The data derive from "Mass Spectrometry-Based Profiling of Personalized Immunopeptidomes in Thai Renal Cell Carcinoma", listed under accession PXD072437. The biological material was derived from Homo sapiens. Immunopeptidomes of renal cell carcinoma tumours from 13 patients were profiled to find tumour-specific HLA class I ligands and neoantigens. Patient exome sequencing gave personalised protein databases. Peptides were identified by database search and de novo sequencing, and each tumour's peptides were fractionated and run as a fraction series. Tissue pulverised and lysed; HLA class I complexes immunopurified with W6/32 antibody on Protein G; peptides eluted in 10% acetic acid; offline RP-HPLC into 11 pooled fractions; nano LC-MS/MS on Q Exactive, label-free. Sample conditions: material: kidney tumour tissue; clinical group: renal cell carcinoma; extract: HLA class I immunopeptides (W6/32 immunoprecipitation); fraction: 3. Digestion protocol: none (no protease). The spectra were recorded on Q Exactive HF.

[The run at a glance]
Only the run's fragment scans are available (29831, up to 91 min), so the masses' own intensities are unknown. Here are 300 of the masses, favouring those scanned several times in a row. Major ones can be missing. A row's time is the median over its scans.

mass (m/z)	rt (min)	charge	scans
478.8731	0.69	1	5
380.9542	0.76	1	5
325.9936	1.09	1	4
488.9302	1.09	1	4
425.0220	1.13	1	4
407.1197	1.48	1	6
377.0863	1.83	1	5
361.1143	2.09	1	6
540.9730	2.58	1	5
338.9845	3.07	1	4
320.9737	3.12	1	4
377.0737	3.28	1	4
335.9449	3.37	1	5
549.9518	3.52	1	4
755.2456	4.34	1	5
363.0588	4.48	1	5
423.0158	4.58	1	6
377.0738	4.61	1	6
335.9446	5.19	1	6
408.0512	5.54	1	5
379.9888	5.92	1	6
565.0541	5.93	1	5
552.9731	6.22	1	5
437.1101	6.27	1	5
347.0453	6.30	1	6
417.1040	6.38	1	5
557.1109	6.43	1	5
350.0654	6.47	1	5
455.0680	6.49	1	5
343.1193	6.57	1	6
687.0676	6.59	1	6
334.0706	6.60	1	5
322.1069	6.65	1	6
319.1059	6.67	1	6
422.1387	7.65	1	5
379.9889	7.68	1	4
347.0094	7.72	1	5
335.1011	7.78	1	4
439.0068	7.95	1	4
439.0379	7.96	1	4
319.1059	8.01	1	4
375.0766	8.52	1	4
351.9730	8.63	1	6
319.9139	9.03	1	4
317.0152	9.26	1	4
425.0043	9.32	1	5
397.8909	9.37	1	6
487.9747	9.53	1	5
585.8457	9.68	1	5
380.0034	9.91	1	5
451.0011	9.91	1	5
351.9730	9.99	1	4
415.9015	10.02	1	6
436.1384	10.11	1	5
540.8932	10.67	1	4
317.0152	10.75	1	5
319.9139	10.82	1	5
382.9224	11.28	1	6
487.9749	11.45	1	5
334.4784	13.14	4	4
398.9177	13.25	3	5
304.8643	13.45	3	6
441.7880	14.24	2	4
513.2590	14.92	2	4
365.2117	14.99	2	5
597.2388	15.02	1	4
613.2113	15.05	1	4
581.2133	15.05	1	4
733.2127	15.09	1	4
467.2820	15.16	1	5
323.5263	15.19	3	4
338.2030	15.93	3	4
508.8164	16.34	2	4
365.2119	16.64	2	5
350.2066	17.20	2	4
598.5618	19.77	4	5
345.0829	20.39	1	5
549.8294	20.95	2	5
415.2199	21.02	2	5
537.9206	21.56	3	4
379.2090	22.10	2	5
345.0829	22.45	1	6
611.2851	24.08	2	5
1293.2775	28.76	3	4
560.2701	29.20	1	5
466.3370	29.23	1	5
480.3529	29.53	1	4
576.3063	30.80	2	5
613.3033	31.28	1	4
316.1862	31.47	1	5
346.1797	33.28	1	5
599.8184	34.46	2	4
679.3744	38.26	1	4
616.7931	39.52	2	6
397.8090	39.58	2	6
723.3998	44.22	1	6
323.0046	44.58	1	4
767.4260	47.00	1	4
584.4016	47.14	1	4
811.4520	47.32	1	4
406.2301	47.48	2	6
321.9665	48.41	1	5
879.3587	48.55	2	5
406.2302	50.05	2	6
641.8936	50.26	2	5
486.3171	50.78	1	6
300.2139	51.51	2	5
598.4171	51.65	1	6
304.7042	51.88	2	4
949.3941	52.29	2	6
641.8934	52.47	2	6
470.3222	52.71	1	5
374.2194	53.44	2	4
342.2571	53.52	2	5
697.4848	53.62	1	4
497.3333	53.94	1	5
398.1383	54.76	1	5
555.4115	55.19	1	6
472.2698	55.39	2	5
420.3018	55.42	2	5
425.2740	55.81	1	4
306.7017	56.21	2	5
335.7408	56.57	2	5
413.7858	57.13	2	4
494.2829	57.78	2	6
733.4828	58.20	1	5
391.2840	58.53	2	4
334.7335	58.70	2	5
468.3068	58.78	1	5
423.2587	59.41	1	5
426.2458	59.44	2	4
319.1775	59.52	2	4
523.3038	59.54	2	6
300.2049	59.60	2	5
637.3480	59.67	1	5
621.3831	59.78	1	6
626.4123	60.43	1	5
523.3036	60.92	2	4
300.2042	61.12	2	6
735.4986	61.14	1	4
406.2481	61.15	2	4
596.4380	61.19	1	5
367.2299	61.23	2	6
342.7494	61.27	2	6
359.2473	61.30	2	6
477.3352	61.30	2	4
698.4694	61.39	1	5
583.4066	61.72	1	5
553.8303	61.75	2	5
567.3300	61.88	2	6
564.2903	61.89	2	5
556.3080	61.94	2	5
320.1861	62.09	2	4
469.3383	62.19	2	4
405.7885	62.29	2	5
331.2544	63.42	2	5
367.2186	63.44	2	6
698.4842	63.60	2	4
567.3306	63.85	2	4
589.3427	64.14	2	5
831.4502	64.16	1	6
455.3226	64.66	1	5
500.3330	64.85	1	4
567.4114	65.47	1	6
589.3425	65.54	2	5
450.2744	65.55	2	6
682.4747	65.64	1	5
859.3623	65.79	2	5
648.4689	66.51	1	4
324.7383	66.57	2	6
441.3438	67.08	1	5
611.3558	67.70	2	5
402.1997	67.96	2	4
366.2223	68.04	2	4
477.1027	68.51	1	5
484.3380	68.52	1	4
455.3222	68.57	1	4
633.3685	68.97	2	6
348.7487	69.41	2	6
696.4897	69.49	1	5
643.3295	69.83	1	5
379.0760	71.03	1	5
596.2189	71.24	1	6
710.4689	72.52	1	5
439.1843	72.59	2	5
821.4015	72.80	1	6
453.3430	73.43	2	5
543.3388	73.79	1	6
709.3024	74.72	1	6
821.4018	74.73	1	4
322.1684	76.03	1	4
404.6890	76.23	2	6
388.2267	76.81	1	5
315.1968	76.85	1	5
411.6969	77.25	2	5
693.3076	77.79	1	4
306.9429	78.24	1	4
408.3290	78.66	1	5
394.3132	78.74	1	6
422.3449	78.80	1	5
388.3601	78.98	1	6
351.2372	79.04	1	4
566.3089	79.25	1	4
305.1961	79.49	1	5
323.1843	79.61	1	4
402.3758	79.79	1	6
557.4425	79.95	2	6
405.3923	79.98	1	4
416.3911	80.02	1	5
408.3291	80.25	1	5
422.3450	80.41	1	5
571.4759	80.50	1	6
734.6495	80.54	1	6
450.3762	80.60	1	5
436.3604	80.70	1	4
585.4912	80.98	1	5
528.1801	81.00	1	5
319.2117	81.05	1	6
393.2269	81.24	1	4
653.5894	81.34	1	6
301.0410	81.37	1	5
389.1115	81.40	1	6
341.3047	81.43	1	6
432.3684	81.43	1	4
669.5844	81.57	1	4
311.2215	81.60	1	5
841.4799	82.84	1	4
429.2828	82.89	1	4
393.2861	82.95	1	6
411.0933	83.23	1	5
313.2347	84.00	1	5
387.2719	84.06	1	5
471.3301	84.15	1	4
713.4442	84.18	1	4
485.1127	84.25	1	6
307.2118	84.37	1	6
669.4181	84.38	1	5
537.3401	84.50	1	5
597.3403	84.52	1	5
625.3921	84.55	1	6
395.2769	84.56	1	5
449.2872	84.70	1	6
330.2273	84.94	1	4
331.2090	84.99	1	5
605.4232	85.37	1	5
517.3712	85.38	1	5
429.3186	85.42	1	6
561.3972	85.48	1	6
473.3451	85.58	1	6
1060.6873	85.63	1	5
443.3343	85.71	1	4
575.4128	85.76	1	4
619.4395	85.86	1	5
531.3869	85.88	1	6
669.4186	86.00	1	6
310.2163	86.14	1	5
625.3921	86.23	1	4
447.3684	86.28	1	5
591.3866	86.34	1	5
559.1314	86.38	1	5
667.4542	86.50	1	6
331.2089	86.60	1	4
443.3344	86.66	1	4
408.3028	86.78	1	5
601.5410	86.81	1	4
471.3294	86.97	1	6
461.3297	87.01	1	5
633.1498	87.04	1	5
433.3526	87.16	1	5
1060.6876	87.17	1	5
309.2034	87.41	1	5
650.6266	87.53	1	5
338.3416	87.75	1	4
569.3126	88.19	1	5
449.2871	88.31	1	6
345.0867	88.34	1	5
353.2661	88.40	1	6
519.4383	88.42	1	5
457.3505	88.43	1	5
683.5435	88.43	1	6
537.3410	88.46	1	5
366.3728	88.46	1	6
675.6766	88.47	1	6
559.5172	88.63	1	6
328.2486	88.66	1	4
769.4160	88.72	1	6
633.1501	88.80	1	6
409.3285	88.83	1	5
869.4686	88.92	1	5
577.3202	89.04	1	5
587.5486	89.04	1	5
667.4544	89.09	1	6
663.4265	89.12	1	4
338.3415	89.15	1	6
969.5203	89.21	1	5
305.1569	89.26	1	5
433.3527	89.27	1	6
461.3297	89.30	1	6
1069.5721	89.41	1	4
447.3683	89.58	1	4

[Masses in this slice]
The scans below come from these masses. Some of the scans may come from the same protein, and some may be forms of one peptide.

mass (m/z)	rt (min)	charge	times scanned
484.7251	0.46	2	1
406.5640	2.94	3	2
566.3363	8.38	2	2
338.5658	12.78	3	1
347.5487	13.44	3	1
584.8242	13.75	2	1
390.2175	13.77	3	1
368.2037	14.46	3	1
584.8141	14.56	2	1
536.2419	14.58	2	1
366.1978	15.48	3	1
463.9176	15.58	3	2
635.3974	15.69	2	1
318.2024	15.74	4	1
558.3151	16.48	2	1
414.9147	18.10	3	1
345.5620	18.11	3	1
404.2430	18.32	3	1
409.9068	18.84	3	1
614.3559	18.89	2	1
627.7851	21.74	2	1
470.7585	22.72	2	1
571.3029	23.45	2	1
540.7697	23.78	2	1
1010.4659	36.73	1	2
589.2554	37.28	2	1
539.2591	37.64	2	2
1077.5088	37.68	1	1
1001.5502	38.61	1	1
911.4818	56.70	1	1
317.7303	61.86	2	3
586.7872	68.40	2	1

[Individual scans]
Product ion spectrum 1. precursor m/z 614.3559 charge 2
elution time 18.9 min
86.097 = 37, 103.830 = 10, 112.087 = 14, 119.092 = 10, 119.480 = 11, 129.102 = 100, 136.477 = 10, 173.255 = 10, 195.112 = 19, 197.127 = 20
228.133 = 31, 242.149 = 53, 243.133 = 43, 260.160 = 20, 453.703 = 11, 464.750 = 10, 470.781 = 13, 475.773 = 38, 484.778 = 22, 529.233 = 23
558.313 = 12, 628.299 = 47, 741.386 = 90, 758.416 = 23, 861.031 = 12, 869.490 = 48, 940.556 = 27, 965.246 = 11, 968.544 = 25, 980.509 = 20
Fragment assignments: 260.160 = y2 +QL, 529.233 = b4, 628.299 = b5 +V, 741.386 = b6 +L, 869.490 = b7 +K, 968.544 = b8 +V, 484.778 = b8^2, 242.149 = y2-H2O, 243.133 = y2-NH3, 475.773 = b8-H2O^2, 940.556 = a8, 228.133 = internal VQ, 86.097 = Imm-L/I, 112.087 = Imm-R-NH3
First choice: RENEVLKVQL
Confidence: secure, 99%
Alternative assignments: none found

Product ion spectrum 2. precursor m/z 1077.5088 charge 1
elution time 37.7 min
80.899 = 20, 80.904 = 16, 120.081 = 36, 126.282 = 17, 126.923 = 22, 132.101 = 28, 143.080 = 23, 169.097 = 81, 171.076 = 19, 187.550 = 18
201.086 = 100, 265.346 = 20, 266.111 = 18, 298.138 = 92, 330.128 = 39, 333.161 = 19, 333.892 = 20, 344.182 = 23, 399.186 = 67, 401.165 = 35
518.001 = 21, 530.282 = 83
Fragment assignments: 132.101 = y1 +L, 530.282 = y5, 201.086 = b2 +AE, 330.128 = b3 +E, 401.165 = b4 +A, 344.182 = y3-H2O, 298.138 = internal PAE, 399.186 = internal PAET, 120.081 = Imm-F
First choice: AEEAFPAETL
Confidence: secure, 99%
Alternative assignments: none found

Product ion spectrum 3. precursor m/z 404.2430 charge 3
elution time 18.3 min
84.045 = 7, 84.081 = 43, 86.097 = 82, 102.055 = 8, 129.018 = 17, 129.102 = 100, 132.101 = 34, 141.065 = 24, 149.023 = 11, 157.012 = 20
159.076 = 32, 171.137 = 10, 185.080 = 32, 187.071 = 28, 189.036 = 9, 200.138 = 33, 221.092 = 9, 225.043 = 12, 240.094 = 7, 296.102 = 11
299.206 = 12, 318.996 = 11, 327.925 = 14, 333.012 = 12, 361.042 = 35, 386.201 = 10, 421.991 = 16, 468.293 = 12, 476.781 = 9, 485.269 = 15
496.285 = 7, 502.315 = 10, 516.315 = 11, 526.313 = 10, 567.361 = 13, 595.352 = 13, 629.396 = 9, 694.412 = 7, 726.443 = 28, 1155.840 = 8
Fragment assignments: 132.101 = y1 +L, 516.315 = y4 +REV, 629.396 = y5 +L, 726.443 = y6 +P, 187.071 = b2 +GE, 386.201 = b4 +AK, 485.269 = b5 +V, 240.094 = b3-H2O, 159.076 = a2, 299.206 = internal AKV, 496.285 = internal PLRE, 595.352 = internal PLREV, 84.045 = Imm-E-H2O, 84.081 = Imm-K-NH3, 86.097 = Imm-L/I, 102.055 = Imm-E
First choice: GEAKVPLREVL
Confidence: secure, 99%
Alternative assignments: none found

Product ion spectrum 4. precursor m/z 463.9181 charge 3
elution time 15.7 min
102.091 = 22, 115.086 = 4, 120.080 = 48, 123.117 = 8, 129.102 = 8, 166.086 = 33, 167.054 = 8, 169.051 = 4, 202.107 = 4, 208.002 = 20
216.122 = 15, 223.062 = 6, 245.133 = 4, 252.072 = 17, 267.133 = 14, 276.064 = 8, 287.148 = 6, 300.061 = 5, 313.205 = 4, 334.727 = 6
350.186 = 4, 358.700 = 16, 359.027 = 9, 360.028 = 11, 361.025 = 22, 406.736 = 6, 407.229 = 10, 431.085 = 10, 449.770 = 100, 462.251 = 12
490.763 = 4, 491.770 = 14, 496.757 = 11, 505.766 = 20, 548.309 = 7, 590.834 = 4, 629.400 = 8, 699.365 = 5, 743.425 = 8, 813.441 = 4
Fragment assignments: 166.086 = y1 +F, 267.133 = y2 +T, 313.205 = b2 +RR, 462.251 = b7^2, 505.766 = b8^2 +S, 496.757 = b8-H2O^2, 120.080 = Imm-F
First choice: RRHYPVNSITF
Confidence: secure, 99%
Alternative assignments: none found

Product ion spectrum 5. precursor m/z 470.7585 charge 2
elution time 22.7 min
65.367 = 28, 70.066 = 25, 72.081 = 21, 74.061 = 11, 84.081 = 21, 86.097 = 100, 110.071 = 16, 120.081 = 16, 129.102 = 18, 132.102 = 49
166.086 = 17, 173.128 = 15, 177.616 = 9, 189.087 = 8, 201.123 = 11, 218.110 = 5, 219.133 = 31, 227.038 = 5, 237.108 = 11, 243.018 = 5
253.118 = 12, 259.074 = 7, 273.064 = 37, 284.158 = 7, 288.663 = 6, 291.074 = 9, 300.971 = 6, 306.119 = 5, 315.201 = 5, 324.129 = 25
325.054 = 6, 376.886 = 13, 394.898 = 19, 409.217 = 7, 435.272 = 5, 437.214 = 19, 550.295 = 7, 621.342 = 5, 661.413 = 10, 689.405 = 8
Fragment assignments: 132.102 = y1 +L, 219.133 = y2 +S, 324.129 = b3 +GEH, 437.214 = b4 +L, 550.295 = b5 +L, 201.123 = y2-H2O, 306.119 = b3-H2O, 409.217 = a4, 189.087 = internal TS, 435.272 = internal HLLA, 74.061 = Imm-T, 86.097 = Imm-L/I, 110.071 = Imm-H
First choice: GEHLLATSL
Confidence: secure, 99%
Alternative assignments: none found

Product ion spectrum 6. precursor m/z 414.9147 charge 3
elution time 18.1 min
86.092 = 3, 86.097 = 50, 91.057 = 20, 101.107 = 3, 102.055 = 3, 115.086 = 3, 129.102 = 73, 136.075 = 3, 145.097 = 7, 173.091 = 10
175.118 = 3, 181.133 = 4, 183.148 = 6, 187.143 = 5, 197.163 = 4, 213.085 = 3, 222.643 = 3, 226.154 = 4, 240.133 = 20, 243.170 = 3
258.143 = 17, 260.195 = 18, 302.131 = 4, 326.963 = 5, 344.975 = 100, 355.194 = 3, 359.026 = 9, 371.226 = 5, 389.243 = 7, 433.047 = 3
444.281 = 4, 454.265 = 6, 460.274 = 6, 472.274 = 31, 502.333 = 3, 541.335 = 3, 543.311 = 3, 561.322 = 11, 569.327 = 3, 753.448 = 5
Fragment assignments: 260.195 = y2 +KL, 460.274 = y4 +AE, 561.322 = y5 +T, 258.143 = b2 +KE, 472.274 = b4 +TI, 569.327 = b5 +P, 243.170 = y2-NH3, 371.226 = y3-H2O, 543.311 = y5-H2O, 753.448 = y7-H2O, 240.133 = b2-H2O, 454.265 = b4-H2O, 101.107 = a1, 444.281 = a4, 541.335 = a5, 302.131 = internal TAE, 86.097 = Imm-L/I, 102.055 = Imm-E
First choice: KETIPLTAEKL
Confidence: secure, 99%
Alternative assignments: none found

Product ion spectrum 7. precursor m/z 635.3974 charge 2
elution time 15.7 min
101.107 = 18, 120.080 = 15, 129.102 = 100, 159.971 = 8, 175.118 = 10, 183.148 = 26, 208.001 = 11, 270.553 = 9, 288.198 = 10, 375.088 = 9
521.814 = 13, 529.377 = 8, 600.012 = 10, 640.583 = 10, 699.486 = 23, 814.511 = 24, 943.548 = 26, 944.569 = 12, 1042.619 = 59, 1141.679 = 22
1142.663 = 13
Fragment assignments: 175.118 = y1 +R, 288.198 = y2 +L, 529.377 = y4 +LK, 699.486 = y6 +GI, 814.511 = y7 +D, 943.548 = y8 +E, 1042.619 = y9 +V, 521.814 = y9^2, 1141.679 = y10 +V, 101.107 = a1
First choice: KVVEDGILKLR
Confidence: secure, 99%
Alternative assignments: none found

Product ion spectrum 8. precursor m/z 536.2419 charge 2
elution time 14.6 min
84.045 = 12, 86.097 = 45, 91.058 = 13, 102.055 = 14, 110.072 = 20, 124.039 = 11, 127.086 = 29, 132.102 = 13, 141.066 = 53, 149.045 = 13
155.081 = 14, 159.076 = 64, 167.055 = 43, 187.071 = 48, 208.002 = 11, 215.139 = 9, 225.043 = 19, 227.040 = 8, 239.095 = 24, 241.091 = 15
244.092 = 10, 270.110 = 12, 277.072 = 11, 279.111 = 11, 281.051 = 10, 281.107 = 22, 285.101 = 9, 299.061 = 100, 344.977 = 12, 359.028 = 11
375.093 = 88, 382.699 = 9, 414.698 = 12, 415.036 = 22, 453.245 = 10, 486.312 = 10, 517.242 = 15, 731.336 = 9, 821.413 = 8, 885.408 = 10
Fragment assignments: 132.102 = y1 +L, 517.242 = y4 +HM(ox)T, 731.336 = y6 +DV, 414.698 = y7^2 +P, 885.408 = y8 +G, 187.071 = b2 +GE, 244.092 = b3 +G, 215.139 = y2-H2O, 453.245 = y4-CH4SO, 382.699 = y7-CH4SO^2, 821.413 = y8-CH4SO, 159.076 = a2, 270.110 = internal GPD, 84.045 = Imm-E-H2O, 86.097 = Imm-L/I, 102.055 = Imm-E, 110.072 = Imm-H
First choice: GEGPDVHM(ox)TL
Confidence: secure, 98%
Alternative assignments: none found

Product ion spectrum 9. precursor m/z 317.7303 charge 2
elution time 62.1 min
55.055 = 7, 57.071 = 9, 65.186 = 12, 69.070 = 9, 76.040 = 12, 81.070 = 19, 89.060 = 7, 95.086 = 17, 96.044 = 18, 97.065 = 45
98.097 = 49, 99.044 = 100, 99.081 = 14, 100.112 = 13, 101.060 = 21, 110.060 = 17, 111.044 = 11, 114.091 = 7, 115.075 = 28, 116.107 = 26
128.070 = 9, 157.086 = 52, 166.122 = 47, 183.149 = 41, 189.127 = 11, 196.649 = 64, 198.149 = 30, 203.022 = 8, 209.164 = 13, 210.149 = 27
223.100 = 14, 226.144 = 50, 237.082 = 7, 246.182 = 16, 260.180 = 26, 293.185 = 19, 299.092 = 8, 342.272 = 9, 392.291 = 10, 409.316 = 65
Fragment assignments: no assignments
First choice: no peptide assigned

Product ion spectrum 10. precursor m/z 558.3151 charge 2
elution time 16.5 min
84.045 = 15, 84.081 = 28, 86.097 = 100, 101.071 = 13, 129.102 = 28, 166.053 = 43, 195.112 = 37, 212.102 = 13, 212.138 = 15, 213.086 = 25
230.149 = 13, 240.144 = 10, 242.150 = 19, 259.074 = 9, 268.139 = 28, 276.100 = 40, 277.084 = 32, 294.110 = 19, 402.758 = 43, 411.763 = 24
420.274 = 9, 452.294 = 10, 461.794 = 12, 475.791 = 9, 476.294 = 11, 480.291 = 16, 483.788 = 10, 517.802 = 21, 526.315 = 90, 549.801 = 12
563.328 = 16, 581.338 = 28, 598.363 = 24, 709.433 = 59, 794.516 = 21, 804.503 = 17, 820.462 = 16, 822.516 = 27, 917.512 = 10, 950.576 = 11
Fragment assignments: 166.053 = y1 +M(ox), 294.110 = y2 +Q, 268.139 = b2 +(pyro)-QR, 480.291 = b4 +IV, 581.338 = b5 +T, 709.433 = b6 +K, 822.516 = b7 +L, 411.763 = b7^2, 950.576 = b8 +Q, 475.791 = b8^2, 276.100 = y2-H2O, 277.084 = y2-NH3, 563.328 = b5-H2O, 804.503 = b7-H2O, 402.758 = b7-H2O^2, 84.045 = a1, 240.144 = a2, 452.294 = a4, 794.516 = a7, 526.315 = prec-CH4SO^2, 549.801 = prec-NH3^2, 212.138 = internal TK-H2O, 230.149 = internal TK, 242.150 = internal LQ, 84.081 = Imm-K-NH3, 86.097 = Imm-L/I, 101.071 = Imm-Q
First choice: (pyro)-QRIVTKLQM(ox)
Confidence: secure, 99%
Alternative assignments: none found

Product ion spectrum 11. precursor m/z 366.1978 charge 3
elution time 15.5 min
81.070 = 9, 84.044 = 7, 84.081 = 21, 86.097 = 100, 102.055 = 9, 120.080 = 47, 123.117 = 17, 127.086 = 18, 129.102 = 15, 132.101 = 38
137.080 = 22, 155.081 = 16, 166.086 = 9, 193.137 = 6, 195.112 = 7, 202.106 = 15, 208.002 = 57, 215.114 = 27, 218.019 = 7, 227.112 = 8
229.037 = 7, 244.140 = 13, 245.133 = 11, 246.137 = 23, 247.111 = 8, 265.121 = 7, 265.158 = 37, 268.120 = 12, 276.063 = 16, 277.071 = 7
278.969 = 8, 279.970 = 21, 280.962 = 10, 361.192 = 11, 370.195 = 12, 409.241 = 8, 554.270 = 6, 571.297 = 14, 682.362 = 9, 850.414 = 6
Fragment assignments: 132.101 = y1 +L, 244.140 = b2 +SR, 554.270 = b4 +YF, 682.362 = b5 +K, 370.195 = b6^2 +G, 227.112 = b2-NH3, 361.192 = b6-H2O^2, 84.044 = Imm-E-H2O, 84.081 = Imm-K-NH3, 86.097 = Imm-L/I, 102.055 = Imm-E, 120.080 = Imm-F
First choice: SRYFKGPEL
Confidence: secure, 99%
Alternative assignments: none found

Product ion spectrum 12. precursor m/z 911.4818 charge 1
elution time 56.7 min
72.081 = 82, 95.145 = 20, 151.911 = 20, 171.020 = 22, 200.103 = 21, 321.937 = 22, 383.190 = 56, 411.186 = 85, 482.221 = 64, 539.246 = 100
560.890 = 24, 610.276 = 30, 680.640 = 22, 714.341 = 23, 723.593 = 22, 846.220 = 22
Fragment assignments: 411.186 = b4, 482.221 = b5 +A, 539.246 = b6 +G, 610.276 = b7 +A, 383.190 = a4, 200.103 = internal AGA, 72.081 = Imm-V
First choice: (pyro)-QEAVAGAAVL
Confidence: favoured, 70%
Alternative assignments: something unlisted - outside chance, 30%

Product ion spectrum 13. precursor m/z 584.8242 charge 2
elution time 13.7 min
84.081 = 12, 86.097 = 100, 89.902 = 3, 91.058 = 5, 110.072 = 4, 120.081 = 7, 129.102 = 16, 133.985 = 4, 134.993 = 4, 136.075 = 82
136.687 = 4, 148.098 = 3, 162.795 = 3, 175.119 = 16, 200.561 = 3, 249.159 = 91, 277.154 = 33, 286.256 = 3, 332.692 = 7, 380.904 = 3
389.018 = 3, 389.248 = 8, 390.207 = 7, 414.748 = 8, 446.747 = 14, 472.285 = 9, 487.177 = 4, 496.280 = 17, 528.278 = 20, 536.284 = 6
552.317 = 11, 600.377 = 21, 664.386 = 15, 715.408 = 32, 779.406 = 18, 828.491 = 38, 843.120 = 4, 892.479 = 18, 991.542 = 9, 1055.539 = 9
Fragment assignments: 175.119 = y1 +R, 389.248 = y3 +IT, 536.284 = y4 +M(ox), 332.692 = y5^2 +K, 779.406 = y6 +D, 390.207 = y6^2, 892.479 = y7 +L, 446.747 = y7^2, 528.278 = y8^2 +Y, 277.154 = b2 +IY, 472.285 = y4-CH4SO, 600.377 = y5-CH4SO, 715.408 = y6-CH4SO, 828.491 = y7-CH4SO, 414.748 = y7-CH4SO^2, 496.280 = y8-CH4SO^2, 249.159 = a2, 84.081 = Imm-K-NH3, 86.097 = Imm-L/I, 136.075 = Imm-Y
First choice: IYLDKM(ox)ITR
Confidence: secure, 99%
Alternative assignments: none found

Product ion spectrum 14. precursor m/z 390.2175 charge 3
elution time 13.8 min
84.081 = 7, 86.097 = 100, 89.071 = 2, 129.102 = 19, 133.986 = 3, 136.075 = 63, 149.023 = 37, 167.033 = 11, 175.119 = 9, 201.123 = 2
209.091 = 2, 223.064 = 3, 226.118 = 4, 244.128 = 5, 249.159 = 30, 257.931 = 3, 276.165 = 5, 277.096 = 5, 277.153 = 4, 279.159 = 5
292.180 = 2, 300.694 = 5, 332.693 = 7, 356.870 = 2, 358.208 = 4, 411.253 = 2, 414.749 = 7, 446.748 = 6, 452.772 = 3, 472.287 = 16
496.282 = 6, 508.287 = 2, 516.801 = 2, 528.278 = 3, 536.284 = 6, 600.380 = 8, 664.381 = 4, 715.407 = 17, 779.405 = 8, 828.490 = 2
The same neutral mass as scan 13, in a different charge state and at about the same time. Recurring here: scan 13's b2, y1, y4, y5^2, y6, y7^2 and y8^2.
Fragment assignments: 175.119 = y1 +R, 276.165 = y2 +T, 536.284 = y4 +M(ox)I, 664.381 = y5 +K, 332.693 = y5^2, 779.405 = y6 +D, 446.748 = y7^2 +L, 528.278 = y8^2 +Y, 277.153 = b2 +IY, 472.287 = y4-CH4SO, 600.380 = y5-CH4SO, 300.694 = y5-CH4SO^2, 715.407 = y6-CH4SO, 828.490 = y7-CH4SO, 414.749 = y7-CH4SO^2, 496.282 = y8-CH4SO^2, 249.159 = a2, 244.128 = internal DK, 84.081 = Imm-K-NH3, 86.097 = Imm-L/I, 136.075 = Imm-Y
First choice: IYLDKM(ox)ITR
Confidence: secure, 99%
Alternative assignments: none found

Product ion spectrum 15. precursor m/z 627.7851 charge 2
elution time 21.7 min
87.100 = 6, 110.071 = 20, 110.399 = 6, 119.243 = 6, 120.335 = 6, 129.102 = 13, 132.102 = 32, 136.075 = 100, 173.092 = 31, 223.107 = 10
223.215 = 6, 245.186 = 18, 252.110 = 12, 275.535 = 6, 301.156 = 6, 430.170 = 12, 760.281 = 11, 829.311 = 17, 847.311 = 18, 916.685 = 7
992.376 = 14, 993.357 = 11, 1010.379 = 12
Fragment assignments: 132.102 = y1 +L, 245.186 = y2 +L, 430.170 = b3 +YEH, 760.281 = b6 +NSE, 847.311 = b7 +S, 1010.379 = b8 +Y, 829.311 = b7-H2O, 992.376 = b8-H2O, 993.357 = b8-NH3, 252.110 = internal HN, 110.071 = Imm-H, 136.075 = Imm-Y
First choice: YEHNSESYLL
Confidence: secure, 99%
Alternative assignments: none found

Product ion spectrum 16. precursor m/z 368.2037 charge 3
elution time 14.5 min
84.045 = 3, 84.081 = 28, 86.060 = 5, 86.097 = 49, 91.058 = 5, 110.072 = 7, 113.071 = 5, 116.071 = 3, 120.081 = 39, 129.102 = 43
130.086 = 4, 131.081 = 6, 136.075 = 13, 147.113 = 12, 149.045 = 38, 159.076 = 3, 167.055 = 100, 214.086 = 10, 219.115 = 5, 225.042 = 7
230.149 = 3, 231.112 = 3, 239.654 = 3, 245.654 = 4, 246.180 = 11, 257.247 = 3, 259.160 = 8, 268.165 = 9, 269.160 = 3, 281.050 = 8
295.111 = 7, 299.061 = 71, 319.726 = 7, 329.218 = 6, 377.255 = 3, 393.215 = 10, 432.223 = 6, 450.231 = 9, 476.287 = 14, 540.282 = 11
Fragment assignments: 147.113 = y1 +K, 246.180 = y2 +V, 393.215 = y3 +M(ox), 540.282 = y4 +F, 159.076 = b2 +GT, 450.231 = b4 +KY, 129.102 = y1-H2O, 130.086 = y1-NH3, 329.218 = y3-CH4SO, 476.287 = y4-CH4SO, 269.160 = b3-H2O, 432.223 = b4-H2O, 131.081 = a2, 84.081 = Imm-K-NH3, 86.097 = Imm-L/I, 120.081 = Imm-F, 136.075 = Imm-Y
First choice: GTKYIFM(ox)VK
Confidence: secure, 99%
Alternative assignments: none found

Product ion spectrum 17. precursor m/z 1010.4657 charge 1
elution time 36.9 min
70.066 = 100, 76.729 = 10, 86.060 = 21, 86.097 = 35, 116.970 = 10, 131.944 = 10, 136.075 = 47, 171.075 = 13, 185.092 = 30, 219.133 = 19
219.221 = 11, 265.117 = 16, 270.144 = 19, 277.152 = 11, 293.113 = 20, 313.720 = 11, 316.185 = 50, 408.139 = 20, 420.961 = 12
Fragment assignments: 219.133 = y2 +SI, 316.185 = y3 +P, 293.113 = b2 +YE, 408.139 = b3 +D, 265.117 = a2, 185.092 = internal PS, 70.066 = Imm-P, 86.097 = Imm-L/I, 136.075 = Imm-Y
First choice: YEDSSLPSI
Confidence: secure, 98%
Alternative assignments: none found

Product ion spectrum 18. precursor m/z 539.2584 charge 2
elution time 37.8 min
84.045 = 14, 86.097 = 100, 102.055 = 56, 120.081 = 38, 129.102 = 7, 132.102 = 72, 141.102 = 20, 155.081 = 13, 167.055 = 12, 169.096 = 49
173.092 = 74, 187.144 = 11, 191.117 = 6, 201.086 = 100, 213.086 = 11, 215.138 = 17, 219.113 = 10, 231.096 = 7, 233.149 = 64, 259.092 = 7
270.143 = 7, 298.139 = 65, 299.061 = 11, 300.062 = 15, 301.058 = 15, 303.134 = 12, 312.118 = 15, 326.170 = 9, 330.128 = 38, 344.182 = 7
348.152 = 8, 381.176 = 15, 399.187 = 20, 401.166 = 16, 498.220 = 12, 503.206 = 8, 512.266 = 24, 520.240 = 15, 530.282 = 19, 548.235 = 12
Same neutral mass as scan 2, at another charge and at about the same time. Recurring here: that scan's b2, b3, b4, y1 and y5.
Fragment assignments: 132.102 = y1 +L, 233.149 = y2 +T, 530.282 = y5 +PAE, 201.086 = b2 +AE, 330.128 = b3 +E, 401.166 = b4 +A, 548.235 = b5 +F, 215.138 = y2-H2O, 344.182 = y3-H2O, 512.266 = y5-H2O, 312.118 = b3-H2O, 173.092 = a2, 520.240 = a5, 141.102 = internal PA-CO, 169.096 = internal PA, 191.117 = internal AF-CO, 213.086 = internal ET-H2O, 219.113 = internal AF, 231.096 = internal ET, 259.092 = internal EE, 298.139 = internal PAE, 348.152 = internal EAF, 399.187 = internal PAET, 84.045 = Imm-E-H2O, 86.097 = Imm-L/I, 102.055 = Imm-E, 120.081 = Imm-F
First choice: AEEAFPAETL
Confidence: secure, 99%
Alternative assignments: none found

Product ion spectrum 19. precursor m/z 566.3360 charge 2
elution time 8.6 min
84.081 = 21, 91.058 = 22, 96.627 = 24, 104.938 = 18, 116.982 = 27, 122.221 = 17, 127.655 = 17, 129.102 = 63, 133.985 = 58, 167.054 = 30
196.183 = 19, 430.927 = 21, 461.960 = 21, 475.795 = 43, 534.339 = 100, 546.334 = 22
Fragment assignments: no assignments
First choice: not identified

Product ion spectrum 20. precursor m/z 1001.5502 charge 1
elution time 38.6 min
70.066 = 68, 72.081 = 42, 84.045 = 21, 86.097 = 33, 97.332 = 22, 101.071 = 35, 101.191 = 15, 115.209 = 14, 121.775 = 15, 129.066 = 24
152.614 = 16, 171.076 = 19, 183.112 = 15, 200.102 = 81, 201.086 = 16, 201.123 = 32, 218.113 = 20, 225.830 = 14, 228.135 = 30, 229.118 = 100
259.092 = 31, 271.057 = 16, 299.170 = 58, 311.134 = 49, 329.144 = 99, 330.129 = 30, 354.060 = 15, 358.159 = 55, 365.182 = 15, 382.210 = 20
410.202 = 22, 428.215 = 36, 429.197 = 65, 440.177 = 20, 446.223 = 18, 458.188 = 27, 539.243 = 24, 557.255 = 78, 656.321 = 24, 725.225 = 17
Fragment assignments: 229.118 = b2 +VE, 358.159 = b3 +E, 429.197 = b4 +A, 557.255 = b5 +Q, 656.321 = b6 +V, 539.243 = b5-H2O, 201.123 = a2, 299.170 = internal AQV, 311.134 = internal EAQ-H2O, 329.144 = internal EAQ, 330.129 = internal EEA, 428.215 = internal EAQV, 458.188 = internal EEAQ, 72.081 = Imm-V, 84.045 = Imm-E-H2O, 86.097 = Imm-L/I, 101.071 = Imm-Q
First choice: VEEAQVITL
Confidence: secure, 99%
Alternative assignments: none found

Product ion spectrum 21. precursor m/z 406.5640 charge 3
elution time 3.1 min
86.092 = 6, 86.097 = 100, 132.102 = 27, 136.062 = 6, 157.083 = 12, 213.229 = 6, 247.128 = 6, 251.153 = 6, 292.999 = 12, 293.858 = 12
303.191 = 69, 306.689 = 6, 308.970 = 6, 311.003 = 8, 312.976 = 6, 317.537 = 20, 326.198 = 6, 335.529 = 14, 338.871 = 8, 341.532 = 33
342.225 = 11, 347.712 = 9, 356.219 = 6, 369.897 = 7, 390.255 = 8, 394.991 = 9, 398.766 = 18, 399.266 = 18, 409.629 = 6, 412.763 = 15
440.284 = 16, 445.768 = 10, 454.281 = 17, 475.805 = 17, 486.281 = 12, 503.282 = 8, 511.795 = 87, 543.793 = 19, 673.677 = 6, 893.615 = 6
Fragment assignments: 132.102 = y1 +L, 247.128 = y2 +D, 445.768 = y7^2, 306.689 = b5^2, 356.219 = b6^2 +V, 412.763 = b7^2 +I, 486.281 = b8^2 +M(ox), 543.793 = b9^2 +D, 347.712 = b6-NH3^2, 86.097 = Imm-L/I
First choice: GRNRKVIM(ox)DL
Confidence: secure, 99%
Alternative assignments: none found

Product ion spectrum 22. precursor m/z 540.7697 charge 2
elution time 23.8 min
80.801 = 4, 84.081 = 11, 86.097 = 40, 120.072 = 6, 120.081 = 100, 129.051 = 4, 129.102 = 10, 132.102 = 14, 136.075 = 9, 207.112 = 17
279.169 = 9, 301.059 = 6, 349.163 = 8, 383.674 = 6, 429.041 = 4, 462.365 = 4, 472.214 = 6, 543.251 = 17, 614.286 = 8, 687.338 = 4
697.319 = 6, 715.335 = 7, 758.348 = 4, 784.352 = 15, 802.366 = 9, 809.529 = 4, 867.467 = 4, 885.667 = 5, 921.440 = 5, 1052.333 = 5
Fragment assignments: 132.102 = y1 +L, 279.169 = y2 +F, 472.214 = b4, 543.251 = b5 +A, 614.286 = b6 +A, 715.335 = b7 +T, 802.366 = b8 +S, 697.319 = b7-H2O, 349.163 = b7-H2O^2, 784.352 = b8-H2O, 687.338 = a7, 86.097 = Imm-L/I, 120.081 = Imm-F
First choice: READAATSFL
Confidence: secure, 99%
Alternative assignments: none found

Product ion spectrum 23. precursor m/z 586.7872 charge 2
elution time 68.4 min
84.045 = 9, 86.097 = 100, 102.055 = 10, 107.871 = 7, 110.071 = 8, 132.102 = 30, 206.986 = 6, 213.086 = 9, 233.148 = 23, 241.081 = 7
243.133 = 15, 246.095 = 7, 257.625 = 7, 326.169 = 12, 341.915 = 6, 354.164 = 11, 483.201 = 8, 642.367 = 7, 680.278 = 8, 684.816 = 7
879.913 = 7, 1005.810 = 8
Fragment assignments: 132.102 = y1 +L, 233.148 = y2 +T, 241.081 = b2 +(pyro)-QE, 354.164 = b3 +I, 483.201 = b4 +E, 84.045 = a1, 213.086 = a2, 326.169 = a3, 243.133 = internal EI, 86.097 = Imm-L/I, 102.055 = Imm-E
First choice: (pyro)-QEIEQSIETL
Confidence: secure, 99%
Alternative assignments: none found

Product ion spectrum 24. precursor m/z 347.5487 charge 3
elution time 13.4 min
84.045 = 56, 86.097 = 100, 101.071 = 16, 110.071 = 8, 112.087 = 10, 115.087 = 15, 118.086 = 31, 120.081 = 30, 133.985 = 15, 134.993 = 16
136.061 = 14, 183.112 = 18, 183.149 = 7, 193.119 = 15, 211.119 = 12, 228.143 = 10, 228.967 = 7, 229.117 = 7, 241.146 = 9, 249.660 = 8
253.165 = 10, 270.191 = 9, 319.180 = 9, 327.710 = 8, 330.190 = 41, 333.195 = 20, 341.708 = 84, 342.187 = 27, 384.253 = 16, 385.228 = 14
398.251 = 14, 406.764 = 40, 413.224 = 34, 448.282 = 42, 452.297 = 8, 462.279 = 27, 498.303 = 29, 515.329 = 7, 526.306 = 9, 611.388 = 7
Fragment assignments: 118.086 = y1 +V, 515.329 = y4 +RLQ, 228.143 = b2 +AR, 342.187 = b3 +N, 413.224 = b4 +A, 526.306 = b5 +L, 341.708 = b6^2 +R, 398.251 = b7^2 +L, 462.279 = b8^2 +Q, 229.117 = y2-NH3, 498.303 = y4-NH3, 611.388 = y5-NH3, 211.119 = b2-NH3, 333.195 = b6-NH3^2, 385.228 = a4, 270.191 = internal LR, 84.045 = Imm-Q-NH3, 86.097 = Imm-L/I, 101.071 = Imm-Q, 112.087 = Imm-R-NH3
First choice: ARNALRLQV
Confidence: secure, 99%
Alternative assignments: none found

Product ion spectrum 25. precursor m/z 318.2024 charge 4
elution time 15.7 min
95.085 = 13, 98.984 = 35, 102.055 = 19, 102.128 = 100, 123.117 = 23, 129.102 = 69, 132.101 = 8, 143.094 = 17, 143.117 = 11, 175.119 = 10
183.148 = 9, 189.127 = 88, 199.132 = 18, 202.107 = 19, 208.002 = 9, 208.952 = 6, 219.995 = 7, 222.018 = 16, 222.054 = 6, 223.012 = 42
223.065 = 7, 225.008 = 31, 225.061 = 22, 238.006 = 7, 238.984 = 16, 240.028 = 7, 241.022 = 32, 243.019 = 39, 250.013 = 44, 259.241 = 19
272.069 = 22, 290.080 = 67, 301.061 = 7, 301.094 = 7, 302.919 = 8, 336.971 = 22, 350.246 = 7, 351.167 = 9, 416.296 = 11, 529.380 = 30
Fragment assignments: 175.119 = y1 +R, 416.296 = y3 +KL, 529.380 = y4 +L, 350.246 = y6^2 +GI, 102.055 = Imm-E
First choice: KVVEDGILKLR
Confidence: probable, 90%
Alternative assignments: none found

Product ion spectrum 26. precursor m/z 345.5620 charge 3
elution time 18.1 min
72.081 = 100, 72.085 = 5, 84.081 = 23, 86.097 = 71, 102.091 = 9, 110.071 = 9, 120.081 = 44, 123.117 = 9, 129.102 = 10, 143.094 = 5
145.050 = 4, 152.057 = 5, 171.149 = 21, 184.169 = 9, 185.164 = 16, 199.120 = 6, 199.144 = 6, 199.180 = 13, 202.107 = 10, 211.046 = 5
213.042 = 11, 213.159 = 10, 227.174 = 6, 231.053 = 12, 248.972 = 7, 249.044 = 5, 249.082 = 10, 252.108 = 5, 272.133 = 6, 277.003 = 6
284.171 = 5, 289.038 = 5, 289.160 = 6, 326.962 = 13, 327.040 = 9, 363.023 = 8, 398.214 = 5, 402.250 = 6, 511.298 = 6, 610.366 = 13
Fragment assignments: 284.171 = y2 +HK, 398.214 = y3 +N, 511.298 = y4 +I, 610.366 = y5 +V, 199.144 = b2 +VV, 129.102 = y1-H2O, 171.149 = a2, 185.164 = internal VL-CO, 199.180 = internal LL-CO, 213.159 = internal VL, 227.174 = internal LL, 252.108 = internal NH, 72.081 = Imm-V, 84.081 = Imm-K-NH3, 86.097 = Imm-L/I, 110.071 = Imm-H
First choice: VVLLVINHK
Confidence: secure, 99%
Alternative assignments: none found

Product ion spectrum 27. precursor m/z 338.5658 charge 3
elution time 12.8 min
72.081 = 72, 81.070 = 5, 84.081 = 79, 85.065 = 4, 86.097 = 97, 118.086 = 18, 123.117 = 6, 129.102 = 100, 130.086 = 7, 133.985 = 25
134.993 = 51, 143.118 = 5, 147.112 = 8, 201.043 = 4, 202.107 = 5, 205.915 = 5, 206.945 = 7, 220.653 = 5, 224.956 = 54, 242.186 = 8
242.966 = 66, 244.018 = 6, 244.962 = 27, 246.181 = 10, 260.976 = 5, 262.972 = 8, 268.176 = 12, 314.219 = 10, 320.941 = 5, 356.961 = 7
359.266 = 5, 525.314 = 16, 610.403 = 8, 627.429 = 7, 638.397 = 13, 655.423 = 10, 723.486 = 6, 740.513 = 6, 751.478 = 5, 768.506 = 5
Fragment assignments: 118.086 = y1 +V, 246.181 = y2 +K, 359.266 = y3 +L, 655.423 = b6, 768.506 = b7 +L, 268.176 = b2-NH3, 525.314 = b5-NH3, 638.397 = b6-NH3, 751.478 = b7-NH3, 627.429 = a6, 740.513 = a7, 72.081 = Imm-V, 84.081 = Imm-K-NH3, 86.097 = Imm-L/I
First choice: KRLSGLLKV
Confidence: probable, 90%
Alternative assignments: none found

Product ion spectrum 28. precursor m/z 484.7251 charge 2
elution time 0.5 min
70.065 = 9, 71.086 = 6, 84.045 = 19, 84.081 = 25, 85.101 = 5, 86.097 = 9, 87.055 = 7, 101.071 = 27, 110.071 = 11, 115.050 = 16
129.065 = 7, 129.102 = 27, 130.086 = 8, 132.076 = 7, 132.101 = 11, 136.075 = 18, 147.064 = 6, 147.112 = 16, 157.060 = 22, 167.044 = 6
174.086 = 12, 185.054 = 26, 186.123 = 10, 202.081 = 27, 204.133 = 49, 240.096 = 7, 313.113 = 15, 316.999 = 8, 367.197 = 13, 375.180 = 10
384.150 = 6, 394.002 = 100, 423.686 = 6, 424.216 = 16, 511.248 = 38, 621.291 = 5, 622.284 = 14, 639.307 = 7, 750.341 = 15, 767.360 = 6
Fragment assignments: 147.112 = y1 +K, 204.133 = y2 +G, 367.197 = y3 +Y, 424.216 = y4 +G, 511.248 = y5 +S, 639.307 = y6 +Q, 767.360 = y7 +Q, 202.081 = b2 +SN, 129.102 = y1-H2O, 130.086 = y1-NH3, 186.123 = y2-H2O, 621.291 = y6-H2O, 622.284 = y6-NH3, 750.341 = y7-NH3, 375.180 = y7-H2O^2, 185.054 = b2-NH3, 313.113 = b3-NH3, 174.086 = a2, 84.045 = Imm-Q-NH3, 84.081 = Imm-K-NH3, 87.055 = Imm-N, 101.071 = Imm-Q, 136.075 = Imm-Y
First choice: SNQQSGYGK
Confidence: secure, 99%
Alternative assignments: none found

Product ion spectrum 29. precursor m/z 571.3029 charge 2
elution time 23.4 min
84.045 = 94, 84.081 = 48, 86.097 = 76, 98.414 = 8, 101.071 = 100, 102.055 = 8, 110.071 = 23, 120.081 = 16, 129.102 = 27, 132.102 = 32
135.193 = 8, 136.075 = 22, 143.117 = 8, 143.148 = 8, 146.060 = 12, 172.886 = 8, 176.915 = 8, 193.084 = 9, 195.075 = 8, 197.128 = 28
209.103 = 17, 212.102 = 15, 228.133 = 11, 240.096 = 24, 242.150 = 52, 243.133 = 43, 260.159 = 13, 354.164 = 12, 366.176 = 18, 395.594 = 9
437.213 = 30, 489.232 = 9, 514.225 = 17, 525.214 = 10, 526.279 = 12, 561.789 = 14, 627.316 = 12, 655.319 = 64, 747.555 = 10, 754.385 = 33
Fragment assignments: 132.102 = y1 +L, 260.159 = y2 +Q, 366.176 = b3 +VEH, 437.213 = b4 +A, 655.319 = b6 +FA, 754.385 = b7 +V, 242.150 = y2-H2O, 243.133 = y2-NH3, 84.045 = Imm-E-H2O, 86.097 = Imm-L/I, 101.071 = Imm-Q, 102.055 = Imm-E, 110.071 = Imm-H, 120.081 = Imm-F
First choice: VEHAFAVQQL
Confidence: secure, 99%
Alternative assignments: none found

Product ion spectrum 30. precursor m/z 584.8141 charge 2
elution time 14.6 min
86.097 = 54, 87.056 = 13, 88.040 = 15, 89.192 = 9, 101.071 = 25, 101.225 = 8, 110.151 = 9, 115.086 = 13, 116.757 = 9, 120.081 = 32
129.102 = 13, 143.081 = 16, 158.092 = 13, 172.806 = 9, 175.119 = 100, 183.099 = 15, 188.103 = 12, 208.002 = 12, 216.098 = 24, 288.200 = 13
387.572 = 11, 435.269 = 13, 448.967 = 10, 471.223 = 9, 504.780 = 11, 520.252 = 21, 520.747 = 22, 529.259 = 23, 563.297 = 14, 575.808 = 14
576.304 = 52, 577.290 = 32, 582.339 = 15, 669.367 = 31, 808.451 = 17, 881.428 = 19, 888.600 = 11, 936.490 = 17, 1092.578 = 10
Fragment assignments: 175.119 = y1 +R, 288.200 = y2 +L, 435.269 = y3 +F, 582.339 = y4 +F, 669.367 = y5 +S, 216.098 = b2 +NT, 881.428 = b7, 158.092 = y1-NH3, 808.451 = y6-NH3, 936.490 = y7-NH3, 87.056 = a1, 188.103 = a2, 575.808 = prec-H2O^2, 576.304 = prec-NH3^2, 86.097 = Imm-L/I, 101.071 = Imm-Q, 120.081 = Imm-F
First choice: NTQRSFFLR
Confidence: secure, 99%
Alternative assignments: none found

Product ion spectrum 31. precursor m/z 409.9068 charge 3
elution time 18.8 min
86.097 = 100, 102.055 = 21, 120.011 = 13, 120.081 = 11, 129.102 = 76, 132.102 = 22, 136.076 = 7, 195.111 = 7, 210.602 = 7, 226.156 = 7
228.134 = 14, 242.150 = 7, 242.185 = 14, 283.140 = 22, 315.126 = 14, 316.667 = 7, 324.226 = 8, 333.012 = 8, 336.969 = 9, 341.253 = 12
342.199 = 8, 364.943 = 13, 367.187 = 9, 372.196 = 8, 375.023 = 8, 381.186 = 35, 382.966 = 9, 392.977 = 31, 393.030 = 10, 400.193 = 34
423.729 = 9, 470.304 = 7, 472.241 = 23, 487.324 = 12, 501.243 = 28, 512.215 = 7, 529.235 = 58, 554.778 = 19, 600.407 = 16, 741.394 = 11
Fragment assignments: 132.102 = y1 +L, 487.324 = y4 +KVQ, 600.407 = y5 +L, 400.193 = b3 +REN, 529.235 = b4 +E, 741.394 = b6 +VL, 242.150 = y2-H2O, 342.199 = y3-NH3, 372.196 = a3, 501.243 = a4, 341.253 = internal VLK, 86.097 = Imm-L/I, 102.055 = Imm-E
First choice: RENEVLKVQL
Confidence: secure, 99%
Alternative assignments: none found

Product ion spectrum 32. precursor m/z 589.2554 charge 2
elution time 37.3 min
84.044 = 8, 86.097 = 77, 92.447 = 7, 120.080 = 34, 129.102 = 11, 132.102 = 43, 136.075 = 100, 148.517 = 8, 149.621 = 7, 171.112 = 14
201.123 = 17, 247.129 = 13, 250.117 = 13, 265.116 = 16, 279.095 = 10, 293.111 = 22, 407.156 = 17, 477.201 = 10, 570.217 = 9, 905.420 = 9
Fragment assignments: 132.102 = y1 +L, 247.129 = y2 +D, 293.111 = b2 +YE, 407.156 = b3 +N, 570.217 = b4 +Y, 265.116 = a2, 279.095 = internal YD, 477.201 = internal PTYD, 84.044 = Imm-E-H2O, 86.097 = Imm-L/I, 136.075 = Imm-Y
First choice: YENYPTYDL
Confidence: secure, 99%
Alternative assignments: none found

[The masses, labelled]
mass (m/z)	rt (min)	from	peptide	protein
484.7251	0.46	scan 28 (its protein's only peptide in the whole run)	SNQQSGYGK	HNRNPD (rests on one peptide)
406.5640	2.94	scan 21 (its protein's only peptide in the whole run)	GRNRKVIM(ox)DL	IFI44 (rests on one peptide)
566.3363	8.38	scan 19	unknown	-
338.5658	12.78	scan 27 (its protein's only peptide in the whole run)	KRLSGLLKV	DDX24 (rests on one peptide)
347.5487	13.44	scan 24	ARNALRLQV	SIGLEC1
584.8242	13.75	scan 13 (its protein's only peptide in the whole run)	IYLDKM(ox)ITR	IFI44L (rests on one peptide)
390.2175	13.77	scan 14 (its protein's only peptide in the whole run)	IYLDKM(ox)ITR	IFI44L (rests on one peptide)
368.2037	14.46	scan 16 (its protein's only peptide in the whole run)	GTKYIFM(ox)VK	MID1 (rests on one peptide)
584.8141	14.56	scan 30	NTQRSFFLR	HIF1A
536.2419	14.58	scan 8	GEGPDVHM(ox)TL	AHNAK
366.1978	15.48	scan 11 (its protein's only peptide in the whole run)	SRYFKGPEL	CSNK2A1 (or a close relative) (rests on one peptide)
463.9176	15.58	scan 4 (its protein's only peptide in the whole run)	RRHYPVNSITF	TNS2 (rests on one peptide)
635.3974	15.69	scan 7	KVVEDGILKLR	CTNNA1
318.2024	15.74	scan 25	KVVEDGILKLR	CTNNA1
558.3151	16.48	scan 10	(pyro)-QRIVTKLQM(ox)	PLEC
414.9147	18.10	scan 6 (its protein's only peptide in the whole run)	KETIPLTAEKL	CCND1 (rests on one peptide)
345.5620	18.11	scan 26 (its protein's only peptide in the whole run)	VVLLVINHK	TMEM30A (rests on one peptide)
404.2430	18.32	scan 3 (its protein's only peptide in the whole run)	GEAKVPLREVL	DYSF (rests on one peptide)
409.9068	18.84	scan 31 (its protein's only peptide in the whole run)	RENEVLKVQL	SNX29 (rests on one peptide)
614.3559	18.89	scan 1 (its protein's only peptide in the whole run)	RENEVLKVQL	SNX29 (rests on one peptide)
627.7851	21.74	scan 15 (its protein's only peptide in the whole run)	YEHNSESYLL	KANSL1L (rests on one peptide)
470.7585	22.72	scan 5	GEHLLATSL	SIGLEC1
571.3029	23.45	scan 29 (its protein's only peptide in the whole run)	VEHAFAVQQL	TJP1 (rests on one peptide)
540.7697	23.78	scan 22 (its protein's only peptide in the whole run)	READAATSFL	ANK1 (rests on one peptide)
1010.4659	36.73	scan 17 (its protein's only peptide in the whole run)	YEDSSLPSI	HNF4A (rests on one peptide)
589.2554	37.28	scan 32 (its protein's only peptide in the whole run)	YENYPTYDL	DEK (rests on one peptide)
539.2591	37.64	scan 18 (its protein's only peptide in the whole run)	AEEAFPAETL	NES (rests on one peptide)
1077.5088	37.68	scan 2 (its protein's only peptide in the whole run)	AEEAFPAETL	NES (rests on one peptide)
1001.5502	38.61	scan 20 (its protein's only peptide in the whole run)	VEEAQVITL	GABPA (rests on one peptide)
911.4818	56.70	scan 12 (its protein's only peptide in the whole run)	(pyro)-QEAVAGAAVL (uncertain)	PUF60, if the peptide is right (rests on one peptide)
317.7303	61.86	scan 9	unknown	-
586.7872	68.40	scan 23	(pyro)-QEIEQSIETL	TNS1

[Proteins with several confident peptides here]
- Scans 5 and 24: 2 peptides of Sialoadhesin (SIGLEC1, Q9BZZ2). These scans cover residues 832-840 and 1405-1413 of its 1709 residues.